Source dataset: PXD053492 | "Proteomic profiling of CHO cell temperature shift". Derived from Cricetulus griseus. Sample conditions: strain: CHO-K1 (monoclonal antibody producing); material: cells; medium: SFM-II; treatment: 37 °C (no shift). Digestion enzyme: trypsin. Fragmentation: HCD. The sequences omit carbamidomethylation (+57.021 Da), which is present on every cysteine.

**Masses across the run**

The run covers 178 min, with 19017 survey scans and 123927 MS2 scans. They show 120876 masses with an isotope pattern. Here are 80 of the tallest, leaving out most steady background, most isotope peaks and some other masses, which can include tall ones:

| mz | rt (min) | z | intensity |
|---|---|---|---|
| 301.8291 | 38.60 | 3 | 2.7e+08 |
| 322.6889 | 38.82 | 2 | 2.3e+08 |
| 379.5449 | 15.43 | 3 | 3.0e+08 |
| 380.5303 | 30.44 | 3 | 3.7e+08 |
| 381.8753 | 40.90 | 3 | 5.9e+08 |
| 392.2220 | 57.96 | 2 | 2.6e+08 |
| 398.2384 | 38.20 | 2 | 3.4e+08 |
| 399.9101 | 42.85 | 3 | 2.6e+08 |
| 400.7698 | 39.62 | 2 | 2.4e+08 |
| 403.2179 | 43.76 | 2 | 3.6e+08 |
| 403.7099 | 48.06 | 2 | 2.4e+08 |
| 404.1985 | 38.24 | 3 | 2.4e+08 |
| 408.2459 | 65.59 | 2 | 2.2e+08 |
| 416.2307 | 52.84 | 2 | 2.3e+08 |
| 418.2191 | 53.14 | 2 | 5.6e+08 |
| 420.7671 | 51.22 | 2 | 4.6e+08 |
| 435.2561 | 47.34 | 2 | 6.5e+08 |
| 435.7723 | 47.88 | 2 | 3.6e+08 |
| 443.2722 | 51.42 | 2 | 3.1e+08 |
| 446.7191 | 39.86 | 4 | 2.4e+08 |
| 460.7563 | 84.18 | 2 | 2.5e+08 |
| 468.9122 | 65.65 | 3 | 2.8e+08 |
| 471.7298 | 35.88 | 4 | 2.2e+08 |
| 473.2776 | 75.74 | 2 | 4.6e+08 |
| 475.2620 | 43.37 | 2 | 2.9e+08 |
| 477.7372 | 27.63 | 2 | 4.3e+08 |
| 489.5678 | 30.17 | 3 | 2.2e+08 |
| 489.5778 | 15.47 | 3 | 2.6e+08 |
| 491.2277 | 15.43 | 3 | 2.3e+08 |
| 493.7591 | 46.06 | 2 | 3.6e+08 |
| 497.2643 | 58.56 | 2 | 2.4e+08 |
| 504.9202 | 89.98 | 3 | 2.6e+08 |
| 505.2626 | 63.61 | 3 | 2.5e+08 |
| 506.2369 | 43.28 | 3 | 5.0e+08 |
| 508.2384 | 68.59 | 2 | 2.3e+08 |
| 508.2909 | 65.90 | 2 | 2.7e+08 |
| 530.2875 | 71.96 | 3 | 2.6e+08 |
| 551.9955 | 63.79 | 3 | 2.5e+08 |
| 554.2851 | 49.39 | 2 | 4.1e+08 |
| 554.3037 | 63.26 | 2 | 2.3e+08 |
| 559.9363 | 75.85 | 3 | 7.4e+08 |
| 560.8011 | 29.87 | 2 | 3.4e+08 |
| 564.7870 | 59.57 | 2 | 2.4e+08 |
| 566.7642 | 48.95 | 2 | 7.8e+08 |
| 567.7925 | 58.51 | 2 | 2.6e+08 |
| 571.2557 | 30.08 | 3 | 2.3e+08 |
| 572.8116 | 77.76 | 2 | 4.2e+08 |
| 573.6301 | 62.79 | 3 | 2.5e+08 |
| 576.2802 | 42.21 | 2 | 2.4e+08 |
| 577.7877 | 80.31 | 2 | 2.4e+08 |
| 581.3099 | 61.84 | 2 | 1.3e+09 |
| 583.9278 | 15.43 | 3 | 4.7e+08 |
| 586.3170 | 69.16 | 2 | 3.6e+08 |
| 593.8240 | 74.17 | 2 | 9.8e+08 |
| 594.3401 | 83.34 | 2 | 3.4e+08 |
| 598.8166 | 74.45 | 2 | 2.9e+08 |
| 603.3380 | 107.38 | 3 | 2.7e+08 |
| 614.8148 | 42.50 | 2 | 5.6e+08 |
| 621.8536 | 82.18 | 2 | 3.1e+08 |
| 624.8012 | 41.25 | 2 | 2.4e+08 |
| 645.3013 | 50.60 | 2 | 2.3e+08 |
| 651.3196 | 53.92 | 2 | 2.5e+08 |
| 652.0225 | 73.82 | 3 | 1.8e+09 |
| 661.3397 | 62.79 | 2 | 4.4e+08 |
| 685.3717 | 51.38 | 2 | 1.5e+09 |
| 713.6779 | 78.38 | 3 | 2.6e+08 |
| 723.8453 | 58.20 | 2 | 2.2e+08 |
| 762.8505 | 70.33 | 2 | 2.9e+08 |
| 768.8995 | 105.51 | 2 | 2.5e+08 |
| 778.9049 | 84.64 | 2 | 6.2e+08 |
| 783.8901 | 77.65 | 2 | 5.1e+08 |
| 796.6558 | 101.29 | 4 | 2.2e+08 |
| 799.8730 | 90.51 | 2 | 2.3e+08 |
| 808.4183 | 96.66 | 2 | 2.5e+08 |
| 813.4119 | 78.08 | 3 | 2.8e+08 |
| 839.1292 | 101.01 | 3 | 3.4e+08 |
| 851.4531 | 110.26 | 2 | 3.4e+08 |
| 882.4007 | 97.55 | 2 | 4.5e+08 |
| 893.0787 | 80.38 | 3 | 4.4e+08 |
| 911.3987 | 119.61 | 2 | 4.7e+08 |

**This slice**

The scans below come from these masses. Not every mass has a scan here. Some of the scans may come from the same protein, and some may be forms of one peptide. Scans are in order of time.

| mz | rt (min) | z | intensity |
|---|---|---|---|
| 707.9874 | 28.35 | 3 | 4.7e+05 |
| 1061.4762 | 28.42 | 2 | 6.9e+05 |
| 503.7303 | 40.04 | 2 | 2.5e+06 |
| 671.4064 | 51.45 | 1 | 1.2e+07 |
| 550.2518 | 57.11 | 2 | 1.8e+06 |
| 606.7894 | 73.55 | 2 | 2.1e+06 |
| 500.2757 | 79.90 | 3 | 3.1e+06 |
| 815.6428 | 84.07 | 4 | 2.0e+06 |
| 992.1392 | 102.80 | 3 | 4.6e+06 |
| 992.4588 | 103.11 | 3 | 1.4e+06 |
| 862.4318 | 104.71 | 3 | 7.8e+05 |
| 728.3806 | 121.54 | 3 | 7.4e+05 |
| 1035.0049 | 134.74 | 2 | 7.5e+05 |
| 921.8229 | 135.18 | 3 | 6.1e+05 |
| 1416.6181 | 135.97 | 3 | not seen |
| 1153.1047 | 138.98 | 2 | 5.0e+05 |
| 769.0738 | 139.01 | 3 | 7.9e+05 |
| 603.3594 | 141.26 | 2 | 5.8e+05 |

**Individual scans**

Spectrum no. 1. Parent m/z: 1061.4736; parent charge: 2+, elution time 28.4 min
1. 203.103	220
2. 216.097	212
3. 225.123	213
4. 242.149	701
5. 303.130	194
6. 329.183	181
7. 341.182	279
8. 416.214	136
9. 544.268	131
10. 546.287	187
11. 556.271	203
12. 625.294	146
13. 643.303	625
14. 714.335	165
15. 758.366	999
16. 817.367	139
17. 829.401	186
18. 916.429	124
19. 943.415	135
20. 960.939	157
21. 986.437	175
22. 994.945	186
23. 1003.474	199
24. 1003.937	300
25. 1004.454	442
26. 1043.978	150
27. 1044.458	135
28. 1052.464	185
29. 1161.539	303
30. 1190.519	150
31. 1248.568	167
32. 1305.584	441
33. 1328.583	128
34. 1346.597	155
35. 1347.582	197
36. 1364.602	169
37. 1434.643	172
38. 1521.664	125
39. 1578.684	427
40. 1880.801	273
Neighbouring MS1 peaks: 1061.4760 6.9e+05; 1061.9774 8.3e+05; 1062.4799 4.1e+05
Peak annotations:
* 203.103 = y2
* 216.097 = int. QS
* 225.123 = b2-NH3
* 242.149 = b2
* 303.130 = int. QSS
* 329.183 = b3
* 341.182 = int. PDK
* 416.214 = b4
* 544.268 = b5
* 546.287 = y5
* 556.271 = int. PDKSQ
* 643.303 = y6-H2O
* 758.366 = y7
* 817.367 = b8
* 829.401 = y8
* 916.429 = y9
* 943.415 = b10-H2O
* 986.437 = y10-NH3
* 994.945 = b21-H2O++
* 1003.474 = y10
* 1003.937 = b21++
* 1052.464 = parent-H2O++
* 1161.539 = y12
* 1248.568 = y13
* 1305.584 = y14
* 1346.597 = b15-H2O
* 1347.582 = b15-NH3
* 1364.602 = b15
* 1434.643 = y15
* 1521.664 = y16
* 1578.684 = y17
* 1880.801 = y20
Top candidate: LQSSQGSEGSGTSSAPDKSQSP (99%)

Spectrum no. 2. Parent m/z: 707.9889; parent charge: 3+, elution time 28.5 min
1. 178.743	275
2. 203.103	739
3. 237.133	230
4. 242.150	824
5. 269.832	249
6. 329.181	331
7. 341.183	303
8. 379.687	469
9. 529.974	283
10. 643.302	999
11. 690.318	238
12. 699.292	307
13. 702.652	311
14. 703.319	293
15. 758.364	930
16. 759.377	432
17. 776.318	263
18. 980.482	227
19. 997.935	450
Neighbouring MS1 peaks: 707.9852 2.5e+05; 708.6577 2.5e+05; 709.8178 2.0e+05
The same neutral mass as scan 1, at another charge and at about the same time. Shared peaks include that scan's b2, b3, y2 and y7.
Peak annotations:
* 203.103 = y2
* 242.150 = b2
* 329.181 = b3
* 341.183 = int. PDK
* 379.687 = y7++
* 643.302 = y6-H2O
* 758.364 = y7
Top candidate: LQSSQGSEGSGTSSAPDKSQSP (60%)

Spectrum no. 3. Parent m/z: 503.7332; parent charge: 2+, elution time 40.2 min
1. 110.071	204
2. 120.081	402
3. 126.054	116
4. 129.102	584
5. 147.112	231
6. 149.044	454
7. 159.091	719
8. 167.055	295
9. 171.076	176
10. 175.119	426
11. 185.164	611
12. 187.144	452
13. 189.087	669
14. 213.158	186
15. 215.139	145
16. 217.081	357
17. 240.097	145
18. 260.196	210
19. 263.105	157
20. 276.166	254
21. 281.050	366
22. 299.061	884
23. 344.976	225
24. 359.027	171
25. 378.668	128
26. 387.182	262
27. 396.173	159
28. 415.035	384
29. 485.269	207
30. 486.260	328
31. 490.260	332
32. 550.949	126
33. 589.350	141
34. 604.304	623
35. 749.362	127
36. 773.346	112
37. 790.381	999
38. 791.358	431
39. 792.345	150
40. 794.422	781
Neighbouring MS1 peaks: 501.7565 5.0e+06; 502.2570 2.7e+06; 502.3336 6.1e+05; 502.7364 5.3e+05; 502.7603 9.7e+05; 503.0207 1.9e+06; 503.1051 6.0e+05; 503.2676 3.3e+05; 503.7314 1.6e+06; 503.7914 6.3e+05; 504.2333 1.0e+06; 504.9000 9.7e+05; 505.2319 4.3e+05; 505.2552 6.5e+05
Peak annotations:
* 159.091 = imm W
* 175.119 = y1
* 189.087 = a2
* 217.081 = b2
* 387.182 = y6-NH3++
* 490.260 = y4
* 604.304 = y5
* 790.381 = y6
Top candidate: SEWNSVER (99%)

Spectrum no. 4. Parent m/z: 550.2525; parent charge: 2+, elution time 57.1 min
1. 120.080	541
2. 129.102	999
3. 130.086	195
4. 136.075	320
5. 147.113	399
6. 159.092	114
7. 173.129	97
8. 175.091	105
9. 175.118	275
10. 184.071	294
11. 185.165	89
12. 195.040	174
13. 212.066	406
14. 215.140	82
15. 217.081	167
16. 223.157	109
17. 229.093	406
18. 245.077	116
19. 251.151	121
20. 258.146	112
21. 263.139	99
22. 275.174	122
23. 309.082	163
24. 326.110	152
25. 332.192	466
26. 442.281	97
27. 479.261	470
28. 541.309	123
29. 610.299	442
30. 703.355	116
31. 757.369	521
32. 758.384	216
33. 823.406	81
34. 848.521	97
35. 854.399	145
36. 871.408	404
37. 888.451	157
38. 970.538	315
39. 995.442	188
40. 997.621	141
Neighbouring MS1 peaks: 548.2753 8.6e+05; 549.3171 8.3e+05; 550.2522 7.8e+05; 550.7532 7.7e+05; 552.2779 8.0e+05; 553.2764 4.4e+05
Peak annotations:
* 120.080 = imm F
* 129.102 = y1-H2O
* 130.086 = y1-NH3
* 147.113 = y1
* 212.066 = b2-NH3
* 229.093 = b2
* 258.146 = y2-NH3
* 275.174 = y2
* 326.110 = b3-NH3
* 332.192 = y3
* 479.261 = y4
* 610.299 = y5
* 757.369 = y6
* 871.408 = y7
Top candidate: NNNFMFGQK (99%)

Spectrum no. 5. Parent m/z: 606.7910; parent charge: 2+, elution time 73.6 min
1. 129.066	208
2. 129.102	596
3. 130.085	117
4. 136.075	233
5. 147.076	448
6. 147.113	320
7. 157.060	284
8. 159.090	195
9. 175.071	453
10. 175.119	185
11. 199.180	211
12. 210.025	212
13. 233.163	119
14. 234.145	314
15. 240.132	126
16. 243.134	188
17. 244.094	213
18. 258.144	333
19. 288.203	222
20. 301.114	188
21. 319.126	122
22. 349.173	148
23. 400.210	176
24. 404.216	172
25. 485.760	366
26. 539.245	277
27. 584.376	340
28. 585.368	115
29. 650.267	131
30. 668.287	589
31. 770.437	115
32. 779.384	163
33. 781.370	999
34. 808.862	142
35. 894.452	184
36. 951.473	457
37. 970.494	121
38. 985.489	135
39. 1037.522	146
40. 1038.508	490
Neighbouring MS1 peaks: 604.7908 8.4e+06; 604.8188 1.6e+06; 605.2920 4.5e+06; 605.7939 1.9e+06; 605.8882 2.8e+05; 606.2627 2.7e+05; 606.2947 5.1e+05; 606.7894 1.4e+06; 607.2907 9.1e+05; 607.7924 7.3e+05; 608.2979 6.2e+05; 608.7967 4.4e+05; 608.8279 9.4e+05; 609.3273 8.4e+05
Peak annotations:
* 129.102 = y1-H2O
* 130.085 = y1-NH3
* 147.076 = a2
* 147.113 = y1
* 157.060 = b2-H2O
* 159.090 = imm W
* 175.071 = b2
* 234.145 = y2
* 240.132 = int. SGL-H2O
* 243.134 = int. LE
* 244.094 = b3-H2O
* 258.144 = int. SGL
* 301.114 = b4-H2O
* 319.126 = b4
* 349.173 = y3
* 539.245 = y4
* 668.287 = y5
* 781.370 = y6
* 894.452 = y7
* 951.473 = y8
* 1038.508 = y9
Top candidate: SSSGLLEW[Trp->Kynurenin]DSK (90%)

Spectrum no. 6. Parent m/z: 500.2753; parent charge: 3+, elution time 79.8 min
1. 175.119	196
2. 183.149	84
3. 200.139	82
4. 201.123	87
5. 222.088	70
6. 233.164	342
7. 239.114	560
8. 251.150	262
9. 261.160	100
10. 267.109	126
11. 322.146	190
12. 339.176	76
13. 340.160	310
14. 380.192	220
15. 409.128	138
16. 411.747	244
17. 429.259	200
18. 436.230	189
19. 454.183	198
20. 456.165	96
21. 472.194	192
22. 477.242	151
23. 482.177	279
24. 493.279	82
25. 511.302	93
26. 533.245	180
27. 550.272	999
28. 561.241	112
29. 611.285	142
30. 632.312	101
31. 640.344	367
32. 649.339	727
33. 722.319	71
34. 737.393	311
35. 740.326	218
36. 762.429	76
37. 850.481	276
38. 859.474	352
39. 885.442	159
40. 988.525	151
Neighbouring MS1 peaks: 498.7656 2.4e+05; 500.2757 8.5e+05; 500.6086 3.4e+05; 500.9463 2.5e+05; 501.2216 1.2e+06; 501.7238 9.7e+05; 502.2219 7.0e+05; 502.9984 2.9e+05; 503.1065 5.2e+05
Peak annotations:
* 175.119 = y1
* 233.164 = a2
* 239.114 = int. HE-CO
* 251.150 = int. LH
* 261.160 = b2
* 267.109 = int. HE
* 380.192 = int. LHE
* 436.230 = y3
* 477.242 = int. LHEP
* 493.279 = int. LLHE
* 511.302 = b4
* 533.245 = y4-NH3
* 550.272 = y4
* 632.312 = y5-NH3
* 640.344 = b5
* 649.339 = y5
* 737.393 = b6
* 762.429 = y6
* 850.481 = b7
* 859.474 = y7
* 988.525 = y8
Top candidate: FLLHEPIVNNFR (99%)

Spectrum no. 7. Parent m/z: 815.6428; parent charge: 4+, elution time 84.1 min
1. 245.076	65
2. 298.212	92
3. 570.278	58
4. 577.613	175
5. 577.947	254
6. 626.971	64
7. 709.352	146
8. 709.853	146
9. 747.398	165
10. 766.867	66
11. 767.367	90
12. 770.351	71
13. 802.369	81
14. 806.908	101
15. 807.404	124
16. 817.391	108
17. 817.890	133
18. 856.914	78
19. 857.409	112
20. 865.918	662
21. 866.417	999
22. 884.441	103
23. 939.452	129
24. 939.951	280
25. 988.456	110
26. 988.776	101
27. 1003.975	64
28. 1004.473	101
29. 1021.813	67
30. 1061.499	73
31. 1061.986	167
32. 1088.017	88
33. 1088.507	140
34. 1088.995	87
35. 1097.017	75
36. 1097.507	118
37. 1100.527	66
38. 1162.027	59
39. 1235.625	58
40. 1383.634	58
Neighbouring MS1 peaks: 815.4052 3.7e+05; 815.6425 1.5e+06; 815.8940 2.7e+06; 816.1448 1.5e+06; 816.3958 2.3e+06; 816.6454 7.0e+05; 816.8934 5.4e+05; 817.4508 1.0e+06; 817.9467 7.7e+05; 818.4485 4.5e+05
Peak annotations:
* 298.212 = b3
* 570.278 = int. PTIEE
* 577.613 = y15+++
* 577.947 = y15+++ M+1
* 709.352 = y12++
* 709.853 = y12++ M+1
* 766.867 = y13++
* 767.367 = y13++ M+1
* 817.391 = y14++
* 817.890 = y14++ M+1
* 856.914 = y15-H2O++
* 857.409 = y15-NH3++
* 865.918 = y15++
* 866.417 = y15++ M+1
* 939.452 = y16++
* 939.951 = y16++ M+1
* 1003.975 = y17++
* 1004.473 = y17++ M+1
* 1235.625 = b12-H2O
Top candidate: VVVPTIEEAEADEFPTDGEVTAQEEDRRK (90%)

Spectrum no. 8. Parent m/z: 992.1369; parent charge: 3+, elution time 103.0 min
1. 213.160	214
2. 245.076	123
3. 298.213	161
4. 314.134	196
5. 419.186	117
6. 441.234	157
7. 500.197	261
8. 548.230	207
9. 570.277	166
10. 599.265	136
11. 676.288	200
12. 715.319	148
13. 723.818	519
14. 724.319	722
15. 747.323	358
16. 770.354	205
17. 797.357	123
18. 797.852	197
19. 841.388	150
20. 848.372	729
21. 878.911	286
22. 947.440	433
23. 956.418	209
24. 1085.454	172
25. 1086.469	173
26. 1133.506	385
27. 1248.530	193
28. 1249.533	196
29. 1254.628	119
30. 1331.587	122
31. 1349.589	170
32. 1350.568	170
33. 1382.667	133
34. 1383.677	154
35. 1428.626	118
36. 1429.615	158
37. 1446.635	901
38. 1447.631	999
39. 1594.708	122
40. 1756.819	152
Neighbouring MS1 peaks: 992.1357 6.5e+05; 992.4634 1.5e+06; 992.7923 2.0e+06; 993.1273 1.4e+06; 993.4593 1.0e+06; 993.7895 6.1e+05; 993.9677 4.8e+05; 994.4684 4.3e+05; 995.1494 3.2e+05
Peak annotations:
* 245.076 = int. ED
* 298.213 = b3
* 314.134 = int. PTD
* 419.186 = y3
* 441.234 = int. PTIE
* 500.197 = int. PTDGE
* 548.230 = y4
* 570.277 = int. PTIEE
* 599.265 = int. PTDGEV
* 676.288 = y5
* 723.818 = y13++
* 724.319 = y13++ M+1
* 747.323 = y6
* 797.357 = y14++
* 797.852 = y14++ M+1
* 848.372 = y7
* 947.440 = y8
* 1133.506 = y10
* 1248.530 = y11
* 1249.533 = y11 M+1
* 1349.589 = y12
* 1428.626 = y13-H2O
* 1429.615 = y13-NH3
* 1446.635 = y13
* 1447.631 = y13 M+1
Top candidate: VVVPTIEEAEANEFPTDGEVTAQEEDR (90%)

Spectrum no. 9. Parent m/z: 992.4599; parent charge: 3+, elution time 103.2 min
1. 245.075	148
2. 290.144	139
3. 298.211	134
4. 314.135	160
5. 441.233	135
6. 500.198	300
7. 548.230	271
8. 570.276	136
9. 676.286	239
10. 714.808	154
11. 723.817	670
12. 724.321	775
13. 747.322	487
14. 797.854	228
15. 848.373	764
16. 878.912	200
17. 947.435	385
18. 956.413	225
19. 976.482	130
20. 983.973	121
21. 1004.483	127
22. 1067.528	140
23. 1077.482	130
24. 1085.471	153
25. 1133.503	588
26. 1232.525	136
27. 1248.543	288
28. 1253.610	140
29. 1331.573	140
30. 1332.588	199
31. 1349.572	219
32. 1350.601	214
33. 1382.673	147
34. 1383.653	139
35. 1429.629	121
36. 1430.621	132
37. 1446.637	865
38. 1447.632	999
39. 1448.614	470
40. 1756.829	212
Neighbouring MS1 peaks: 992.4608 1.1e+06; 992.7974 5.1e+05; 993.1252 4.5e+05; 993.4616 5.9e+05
Peak annotations:
* 245.075 = int. DE
* 290.144 = y2
* 298.211 = b3
* 314.135 = int. PTD
* 441.233 = int. PTIE
* 500.198 = int. PTDGE
* 548.230 = y4
* 570.276 = int. PTIEE
* 676.286 = y5
* 714.808 = y13-H2O++
* 723.817 = y13++
* 724.321 = y13++ M+1
* 747.322 = y6
* 848.373 = y7
* 947.435 = y8
* 1133.503 = y10
* 1248.543 = y11
* 1253.610 = b12
* 1331.573 = y12-H2O
* 1332.588 = y12-H2O M+1
* 1349.572 = y12
* 1382.673 = b13
* 1429.629 = y26-H2O++
* 1446.637 = y13
* 1447.632 = y13 M+1
Top candidate: VVVPTIEEAEADEFPTDGEVTAQEEDR (99%)

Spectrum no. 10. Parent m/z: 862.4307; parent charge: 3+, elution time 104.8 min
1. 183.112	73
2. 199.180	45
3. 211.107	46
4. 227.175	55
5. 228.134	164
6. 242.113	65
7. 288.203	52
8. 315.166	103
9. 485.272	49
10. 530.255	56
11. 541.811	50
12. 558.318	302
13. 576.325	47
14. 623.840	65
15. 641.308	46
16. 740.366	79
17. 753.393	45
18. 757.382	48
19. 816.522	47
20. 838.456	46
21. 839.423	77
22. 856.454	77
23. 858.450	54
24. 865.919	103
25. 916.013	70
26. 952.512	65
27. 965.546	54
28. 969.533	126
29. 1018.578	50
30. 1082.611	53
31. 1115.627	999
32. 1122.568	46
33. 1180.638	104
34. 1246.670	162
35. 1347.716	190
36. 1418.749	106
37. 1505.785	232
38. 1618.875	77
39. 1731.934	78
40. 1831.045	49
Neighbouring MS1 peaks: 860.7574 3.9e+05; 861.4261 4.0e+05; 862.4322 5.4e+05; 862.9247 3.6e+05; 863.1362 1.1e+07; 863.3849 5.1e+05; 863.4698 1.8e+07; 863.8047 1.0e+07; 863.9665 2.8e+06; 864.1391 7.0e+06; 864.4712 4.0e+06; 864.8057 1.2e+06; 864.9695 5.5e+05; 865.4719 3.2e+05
Peak annotations:
* 288.203 = y2
* 315.166 = b3
* 865.919 = y15++
* 952.512 = b9
Top candidate: SVQVVNLDPAAEHFNYPVMADIR (60%)

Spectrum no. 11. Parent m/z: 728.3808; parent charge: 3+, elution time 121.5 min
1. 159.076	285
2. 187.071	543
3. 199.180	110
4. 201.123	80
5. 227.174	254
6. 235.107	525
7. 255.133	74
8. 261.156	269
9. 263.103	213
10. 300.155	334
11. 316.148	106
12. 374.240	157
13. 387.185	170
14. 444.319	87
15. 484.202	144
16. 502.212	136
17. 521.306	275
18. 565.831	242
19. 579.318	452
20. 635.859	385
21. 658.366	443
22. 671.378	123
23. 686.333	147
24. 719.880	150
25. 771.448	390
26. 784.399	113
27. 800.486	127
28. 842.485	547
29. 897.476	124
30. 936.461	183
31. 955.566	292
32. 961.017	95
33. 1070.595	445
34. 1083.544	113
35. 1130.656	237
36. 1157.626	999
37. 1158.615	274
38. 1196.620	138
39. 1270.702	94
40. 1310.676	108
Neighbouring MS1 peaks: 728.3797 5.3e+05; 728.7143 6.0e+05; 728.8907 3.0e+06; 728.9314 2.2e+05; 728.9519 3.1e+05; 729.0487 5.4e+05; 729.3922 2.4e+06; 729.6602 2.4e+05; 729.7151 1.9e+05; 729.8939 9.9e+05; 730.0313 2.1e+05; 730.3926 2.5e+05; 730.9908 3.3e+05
Peak annotations:
* 235.107 = a2
* 263.103 = b2
* 444.319 = y4
* 719.880 = y13-H2O++
* 784.399 = b7
* 800.486 = y7
* 897.476 = b8
* 961.017 = y17++
* 1158.615 = y10
Top candidate: DFLTLHGLQDDQDLQALLK (90%)
Probable co-eluting peptide: DALSDLALHFLNK, charge 2, m/z 728.89; its peaks: b2 187.071, y2 261.156, b3 300.155, y3 374.240, b4 387.185, b5 502.212, y4 521.306, y5 658.366, b7 686.333, y6 771.448, y7 842.485, y9 1070.595, b10 1083.544, y10 1157.626, b12 1310.676

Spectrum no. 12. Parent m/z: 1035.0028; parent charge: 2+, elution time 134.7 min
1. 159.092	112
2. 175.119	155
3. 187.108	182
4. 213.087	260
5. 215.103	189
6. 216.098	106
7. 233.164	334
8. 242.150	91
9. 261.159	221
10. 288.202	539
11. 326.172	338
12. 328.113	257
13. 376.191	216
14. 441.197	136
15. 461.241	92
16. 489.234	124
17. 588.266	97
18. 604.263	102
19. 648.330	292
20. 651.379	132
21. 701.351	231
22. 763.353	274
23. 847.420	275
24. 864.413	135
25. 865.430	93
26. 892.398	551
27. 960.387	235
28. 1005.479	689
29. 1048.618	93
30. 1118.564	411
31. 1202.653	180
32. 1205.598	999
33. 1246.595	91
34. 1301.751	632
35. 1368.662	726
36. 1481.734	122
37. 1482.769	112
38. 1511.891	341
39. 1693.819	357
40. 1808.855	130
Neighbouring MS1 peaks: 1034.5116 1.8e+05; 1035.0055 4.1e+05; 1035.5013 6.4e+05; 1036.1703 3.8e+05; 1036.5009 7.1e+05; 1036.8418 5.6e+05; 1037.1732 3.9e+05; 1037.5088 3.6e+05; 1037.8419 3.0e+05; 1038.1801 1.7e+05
Peak annotations:
* 175.119 = y1
* 213.087 = int. DP
* 233.164 = a2
* 261.159 = b2
* 288.202 = y2
* 326.172 = int. LDP
* 328.113 = int. DPD
* 376.191 = b3
* 441.197 = int. LDPD
* 489.234 = int. PDLY
* 588.266 = b5
* 648.330 = y6
* 701.351 = b6
* 763.353 = y7
* 847.420 = y15++
* 864.413 = b7
* 892.398 = y8
* 1005.479 = y9
* 1118.564 = y10
* 1205.598 = y11
* 1368.662 = y12
* 1481.734 = y13
* 1693.819 = y15
* 1808.855 = y16
Top candidate: FLDPDLYSLLEDSTGDLR (99%)

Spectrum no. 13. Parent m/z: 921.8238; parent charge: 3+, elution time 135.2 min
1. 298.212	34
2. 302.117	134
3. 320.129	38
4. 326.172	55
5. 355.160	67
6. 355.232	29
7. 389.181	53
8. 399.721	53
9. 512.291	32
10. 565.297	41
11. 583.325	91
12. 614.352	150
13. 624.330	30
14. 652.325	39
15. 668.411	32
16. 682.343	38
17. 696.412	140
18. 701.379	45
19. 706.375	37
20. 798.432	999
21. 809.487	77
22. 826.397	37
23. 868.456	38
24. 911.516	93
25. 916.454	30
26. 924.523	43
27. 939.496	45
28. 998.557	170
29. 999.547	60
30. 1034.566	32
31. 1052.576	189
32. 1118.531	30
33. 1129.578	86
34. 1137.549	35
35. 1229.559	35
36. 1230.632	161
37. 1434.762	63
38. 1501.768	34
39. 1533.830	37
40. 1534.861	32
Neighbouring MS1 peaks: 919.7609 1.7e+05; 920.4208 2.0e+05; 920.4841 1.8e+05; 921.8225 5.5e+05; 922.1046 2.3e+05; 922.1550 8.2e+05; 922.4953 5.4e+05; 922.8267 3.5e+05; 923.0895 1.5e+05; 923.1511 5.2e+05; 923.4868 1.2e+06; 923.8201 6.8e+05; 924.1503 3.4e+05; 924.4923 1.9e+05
Peak annotations:
* 298.212 = b3
* 326.172 = int. PLD
* 355.160 = int. PEQ
* 355.232 = b4
* 389.181 = int. GVTM
* 399.721 = y7++
* 565.297 = y10++
* 583.325 = b6
* 614.352 = y5
* 652.325 = int. PSPEQL
* 668.411 = a7
* 696.412 = b7
* 701.379 = y6
* 798.432 = y7
* 809.487 = b8
* 911.516 = y8
* 924.523 = b9
* 998.557 = y9
* 1034.566 = b10-H2O
* 1052.576 = b10
* 1129.578 = y10
* 1230.632 = y11
* 1434.762 = b14
* 1501.768 = y14
* 1533.830 = b15
Top candidate: AILGPMLLDQPLDGVTMSLPSPEQLK (99%)

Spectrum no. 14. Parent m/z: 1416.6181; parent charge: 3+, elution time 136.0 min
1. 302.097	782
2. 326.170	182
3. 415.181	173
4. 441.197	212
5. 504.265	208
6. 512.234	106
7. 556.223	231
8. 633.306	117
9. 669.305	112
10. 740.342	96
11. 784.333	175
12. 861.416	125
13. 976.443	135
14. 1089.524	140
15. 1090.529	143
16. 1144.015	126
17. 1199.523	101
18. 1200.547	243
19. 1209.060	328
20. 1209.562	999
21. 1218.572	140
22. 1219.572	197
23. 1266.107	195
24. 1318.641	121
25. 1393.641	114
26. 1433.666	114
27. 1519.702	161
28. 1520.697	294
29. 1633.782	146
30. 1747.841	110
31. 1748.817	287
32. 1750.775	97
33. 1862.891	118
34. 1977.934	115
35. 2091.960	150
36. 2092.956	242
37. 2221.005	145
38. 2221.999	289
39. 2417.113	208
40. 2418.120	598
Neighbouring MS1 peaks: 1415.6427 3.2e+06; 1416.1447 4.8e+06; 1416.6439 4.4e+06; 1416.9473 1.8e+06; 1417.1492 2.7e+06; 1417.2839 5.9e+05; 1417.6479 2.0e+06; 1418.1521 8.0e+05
Peak annotations:
* 1393.641 = y12
Top candidate: EFEELIDSNHDGIVTMEELENYMDPMNEYNALNEAK isolated at M+1 (30%)

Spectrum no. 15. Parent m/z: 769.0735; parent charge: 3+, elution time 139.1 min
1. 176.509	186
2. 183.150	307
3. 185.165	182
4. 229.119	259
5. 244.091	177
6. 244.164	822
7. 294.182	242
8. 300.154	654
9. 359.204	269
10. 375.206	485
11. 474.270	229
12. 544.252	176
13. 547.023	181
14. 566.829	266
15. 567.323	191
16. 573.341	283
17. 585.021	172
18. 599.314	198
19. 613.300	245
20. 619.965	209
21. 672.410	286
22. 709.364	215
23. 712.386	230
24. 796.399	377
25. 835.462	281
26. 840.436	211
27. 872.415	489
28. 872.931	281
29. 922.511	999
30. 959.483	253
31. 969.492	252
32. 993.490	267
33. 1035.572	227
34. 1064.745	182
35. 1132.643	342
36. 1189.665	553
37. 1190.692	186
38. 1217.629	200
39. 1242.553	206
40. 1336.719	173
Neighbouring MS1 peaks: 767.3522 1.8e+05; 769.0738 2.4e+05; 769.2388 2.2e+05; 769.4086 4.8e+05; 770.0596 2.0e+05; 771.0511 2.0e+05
Peak annotations:
* 229.119 = int. DL
* 244.164 = y2
* 300.154 = b3
* 375.206 = y3
* 474.270 = y4
* 566.829 = y10++
* 573.341 = y5
* 599.314 = b6
* 672.410 = y6
* 712.386 = b7
* 835.462 = y7
* 840.436 = b8
* 922.511 = y8
* 969.492 = b9
* 1035.572 = y9
* 1132.643 = y10
* 1189.665 = y11
* 1336.719 = y12
Top candidate: ADLVEALQEFGPISYVVVMPK (99%)

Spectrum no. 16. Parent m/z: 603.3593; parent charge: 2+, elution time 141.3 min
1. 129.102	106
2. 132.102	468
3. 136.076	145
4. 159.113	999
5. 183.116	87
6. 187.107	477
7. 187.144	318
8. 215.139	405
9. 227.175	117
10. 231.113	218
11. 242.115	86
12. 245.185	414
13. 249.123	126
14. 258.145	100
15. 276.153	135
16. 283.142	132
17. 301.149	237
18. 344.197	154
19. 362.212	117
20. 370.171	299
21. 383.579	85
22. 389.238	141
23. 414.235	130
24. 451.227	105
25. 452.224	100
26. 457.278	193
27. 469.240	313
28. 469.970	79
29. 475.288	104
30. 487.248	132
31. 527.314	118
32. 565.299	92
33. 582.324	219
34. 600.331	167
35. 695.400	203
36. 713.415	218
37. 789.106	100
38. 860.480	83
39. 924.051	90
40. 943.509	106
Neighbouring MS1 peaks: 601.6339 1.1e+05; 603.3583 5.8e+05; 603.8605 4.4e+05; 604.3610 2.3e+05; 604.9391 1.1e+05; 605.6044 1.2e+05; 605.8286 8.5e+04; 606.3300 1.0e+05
Peak annotations:
* 132.102 = y1
* 159.113 = a2
* 187.107 = b2
* 187.144 = int. TI-CO
* 215.139 = int. TI
* 227.175 = y2-H2O
* 231.113 = int. FT-H2O
* 245.185 = y2
* 249.123 = int. FT
* 283.142 = b3-H2O
* 301.149 = b3
* 370.171 = b4-H2O
* 414.235 = int. NSVL
* 469.240 = b5-H2O
* 475.288 = y4-H2O
* 487.248 = b5
* 582.324 = b6-H2O
* 600.331 = b6
* 695.400 = b7-H2O
* 713.415 = b7
* 860.480 = b8
Top candidate: SVNSVLLFTIL (99%)

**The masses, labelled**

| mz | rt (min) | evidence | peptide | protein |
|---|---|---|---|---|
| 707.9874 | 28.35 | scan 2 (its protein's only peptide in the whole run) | LQSSQGSEGSGTSSAPDKSQSP (uncertain) | Mrps2, if the peptide is right (rests on one peptide) |
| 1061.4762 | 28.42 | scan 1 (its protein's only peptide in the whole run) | LQSSQGSEGSGTSSAPDKSQSP | Mrps2 (rests on one peptide) |
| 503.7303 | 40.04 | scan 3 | SEWNSVER | Pes1 |
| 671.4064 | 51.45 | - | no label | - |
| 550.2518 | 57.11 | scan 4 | NNNFMFGQK | Hnrnpl |
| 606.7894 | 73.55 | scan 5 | SSSGLLEW[Trp->Kynurenin]DSK | Hnrnpl |
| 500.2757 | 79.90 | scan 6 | FLLHEPIVNNFR | Pes1 |
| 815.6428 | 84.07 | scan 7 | VVVPTIEEAEADEFPTDGEVTAQEEDRRK | Pes1 |
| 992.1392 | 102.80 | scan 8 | VVVPTIEEAEANEFPTDGEVTAQEEDR | a variant or close relative of Pes1 |
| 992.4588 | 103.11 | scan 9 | VVVPTIEEAEADEFPTDGEVTAQEEDR | Pes1 |
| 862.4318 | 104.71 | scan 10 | SVQVVNLDPAAEHFNYPVMADIR (uncertain) | GPN-loop GTPase 3 (A0A061I6M1), if the peptide is right |
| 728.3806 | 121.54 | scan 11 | DFLTLHGLQDDQDLQALLK | Plcd1 |
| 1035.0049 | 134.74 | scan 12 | FLDPDLYSLLEDSTGDLR | GPN-loop GTPase 3 (A0A061I6M1) |
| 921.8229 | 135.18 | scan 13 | AILGPMLLDQPLDGVTMSLPSPEQLK | Plcd1 |
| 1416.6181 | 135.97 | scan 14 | EFEELIDSNHDGIVTMEELENYMDPMNEYNALNEAK isolated at M+1 (only a guess) | 45 kDa calcium-binding protein (A0A061IKQ5), if the peptide is right |
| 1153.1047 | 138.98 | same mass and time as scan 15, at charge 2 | ADLVEALQEFGPISYVVVMPK | Hnrnpl |
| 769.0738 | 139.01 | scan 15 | ADLVEALQEFGPISYVVVMPK | Hnrnpl |
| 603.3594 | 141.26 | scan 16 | SVNSVLLFTIL | Hnrnpl |

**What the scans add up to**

- Scans 3, 6, 7, 8 and 9: 5 peptides of Pescadillo homolog (Pes1, A0A9J7EZ23) or of its close relatives.
- Scans 4, 5, 15 and 16: 4 peptides of Heterogeneous nuclear ribonucleoprotein L isoform X2 (Hnrnpl, A0A9J7JXV1). These scans cover residues 114-134, 188-198, 475-483 and 577-587 of its 624 residues.
- Scans 11 and 13: 2 peptides of Phosphoinositide phospholipase C (Plcd1, A0A8C2M9P5). These scans cover residues 6-24 and 407-432 of its 756 residues.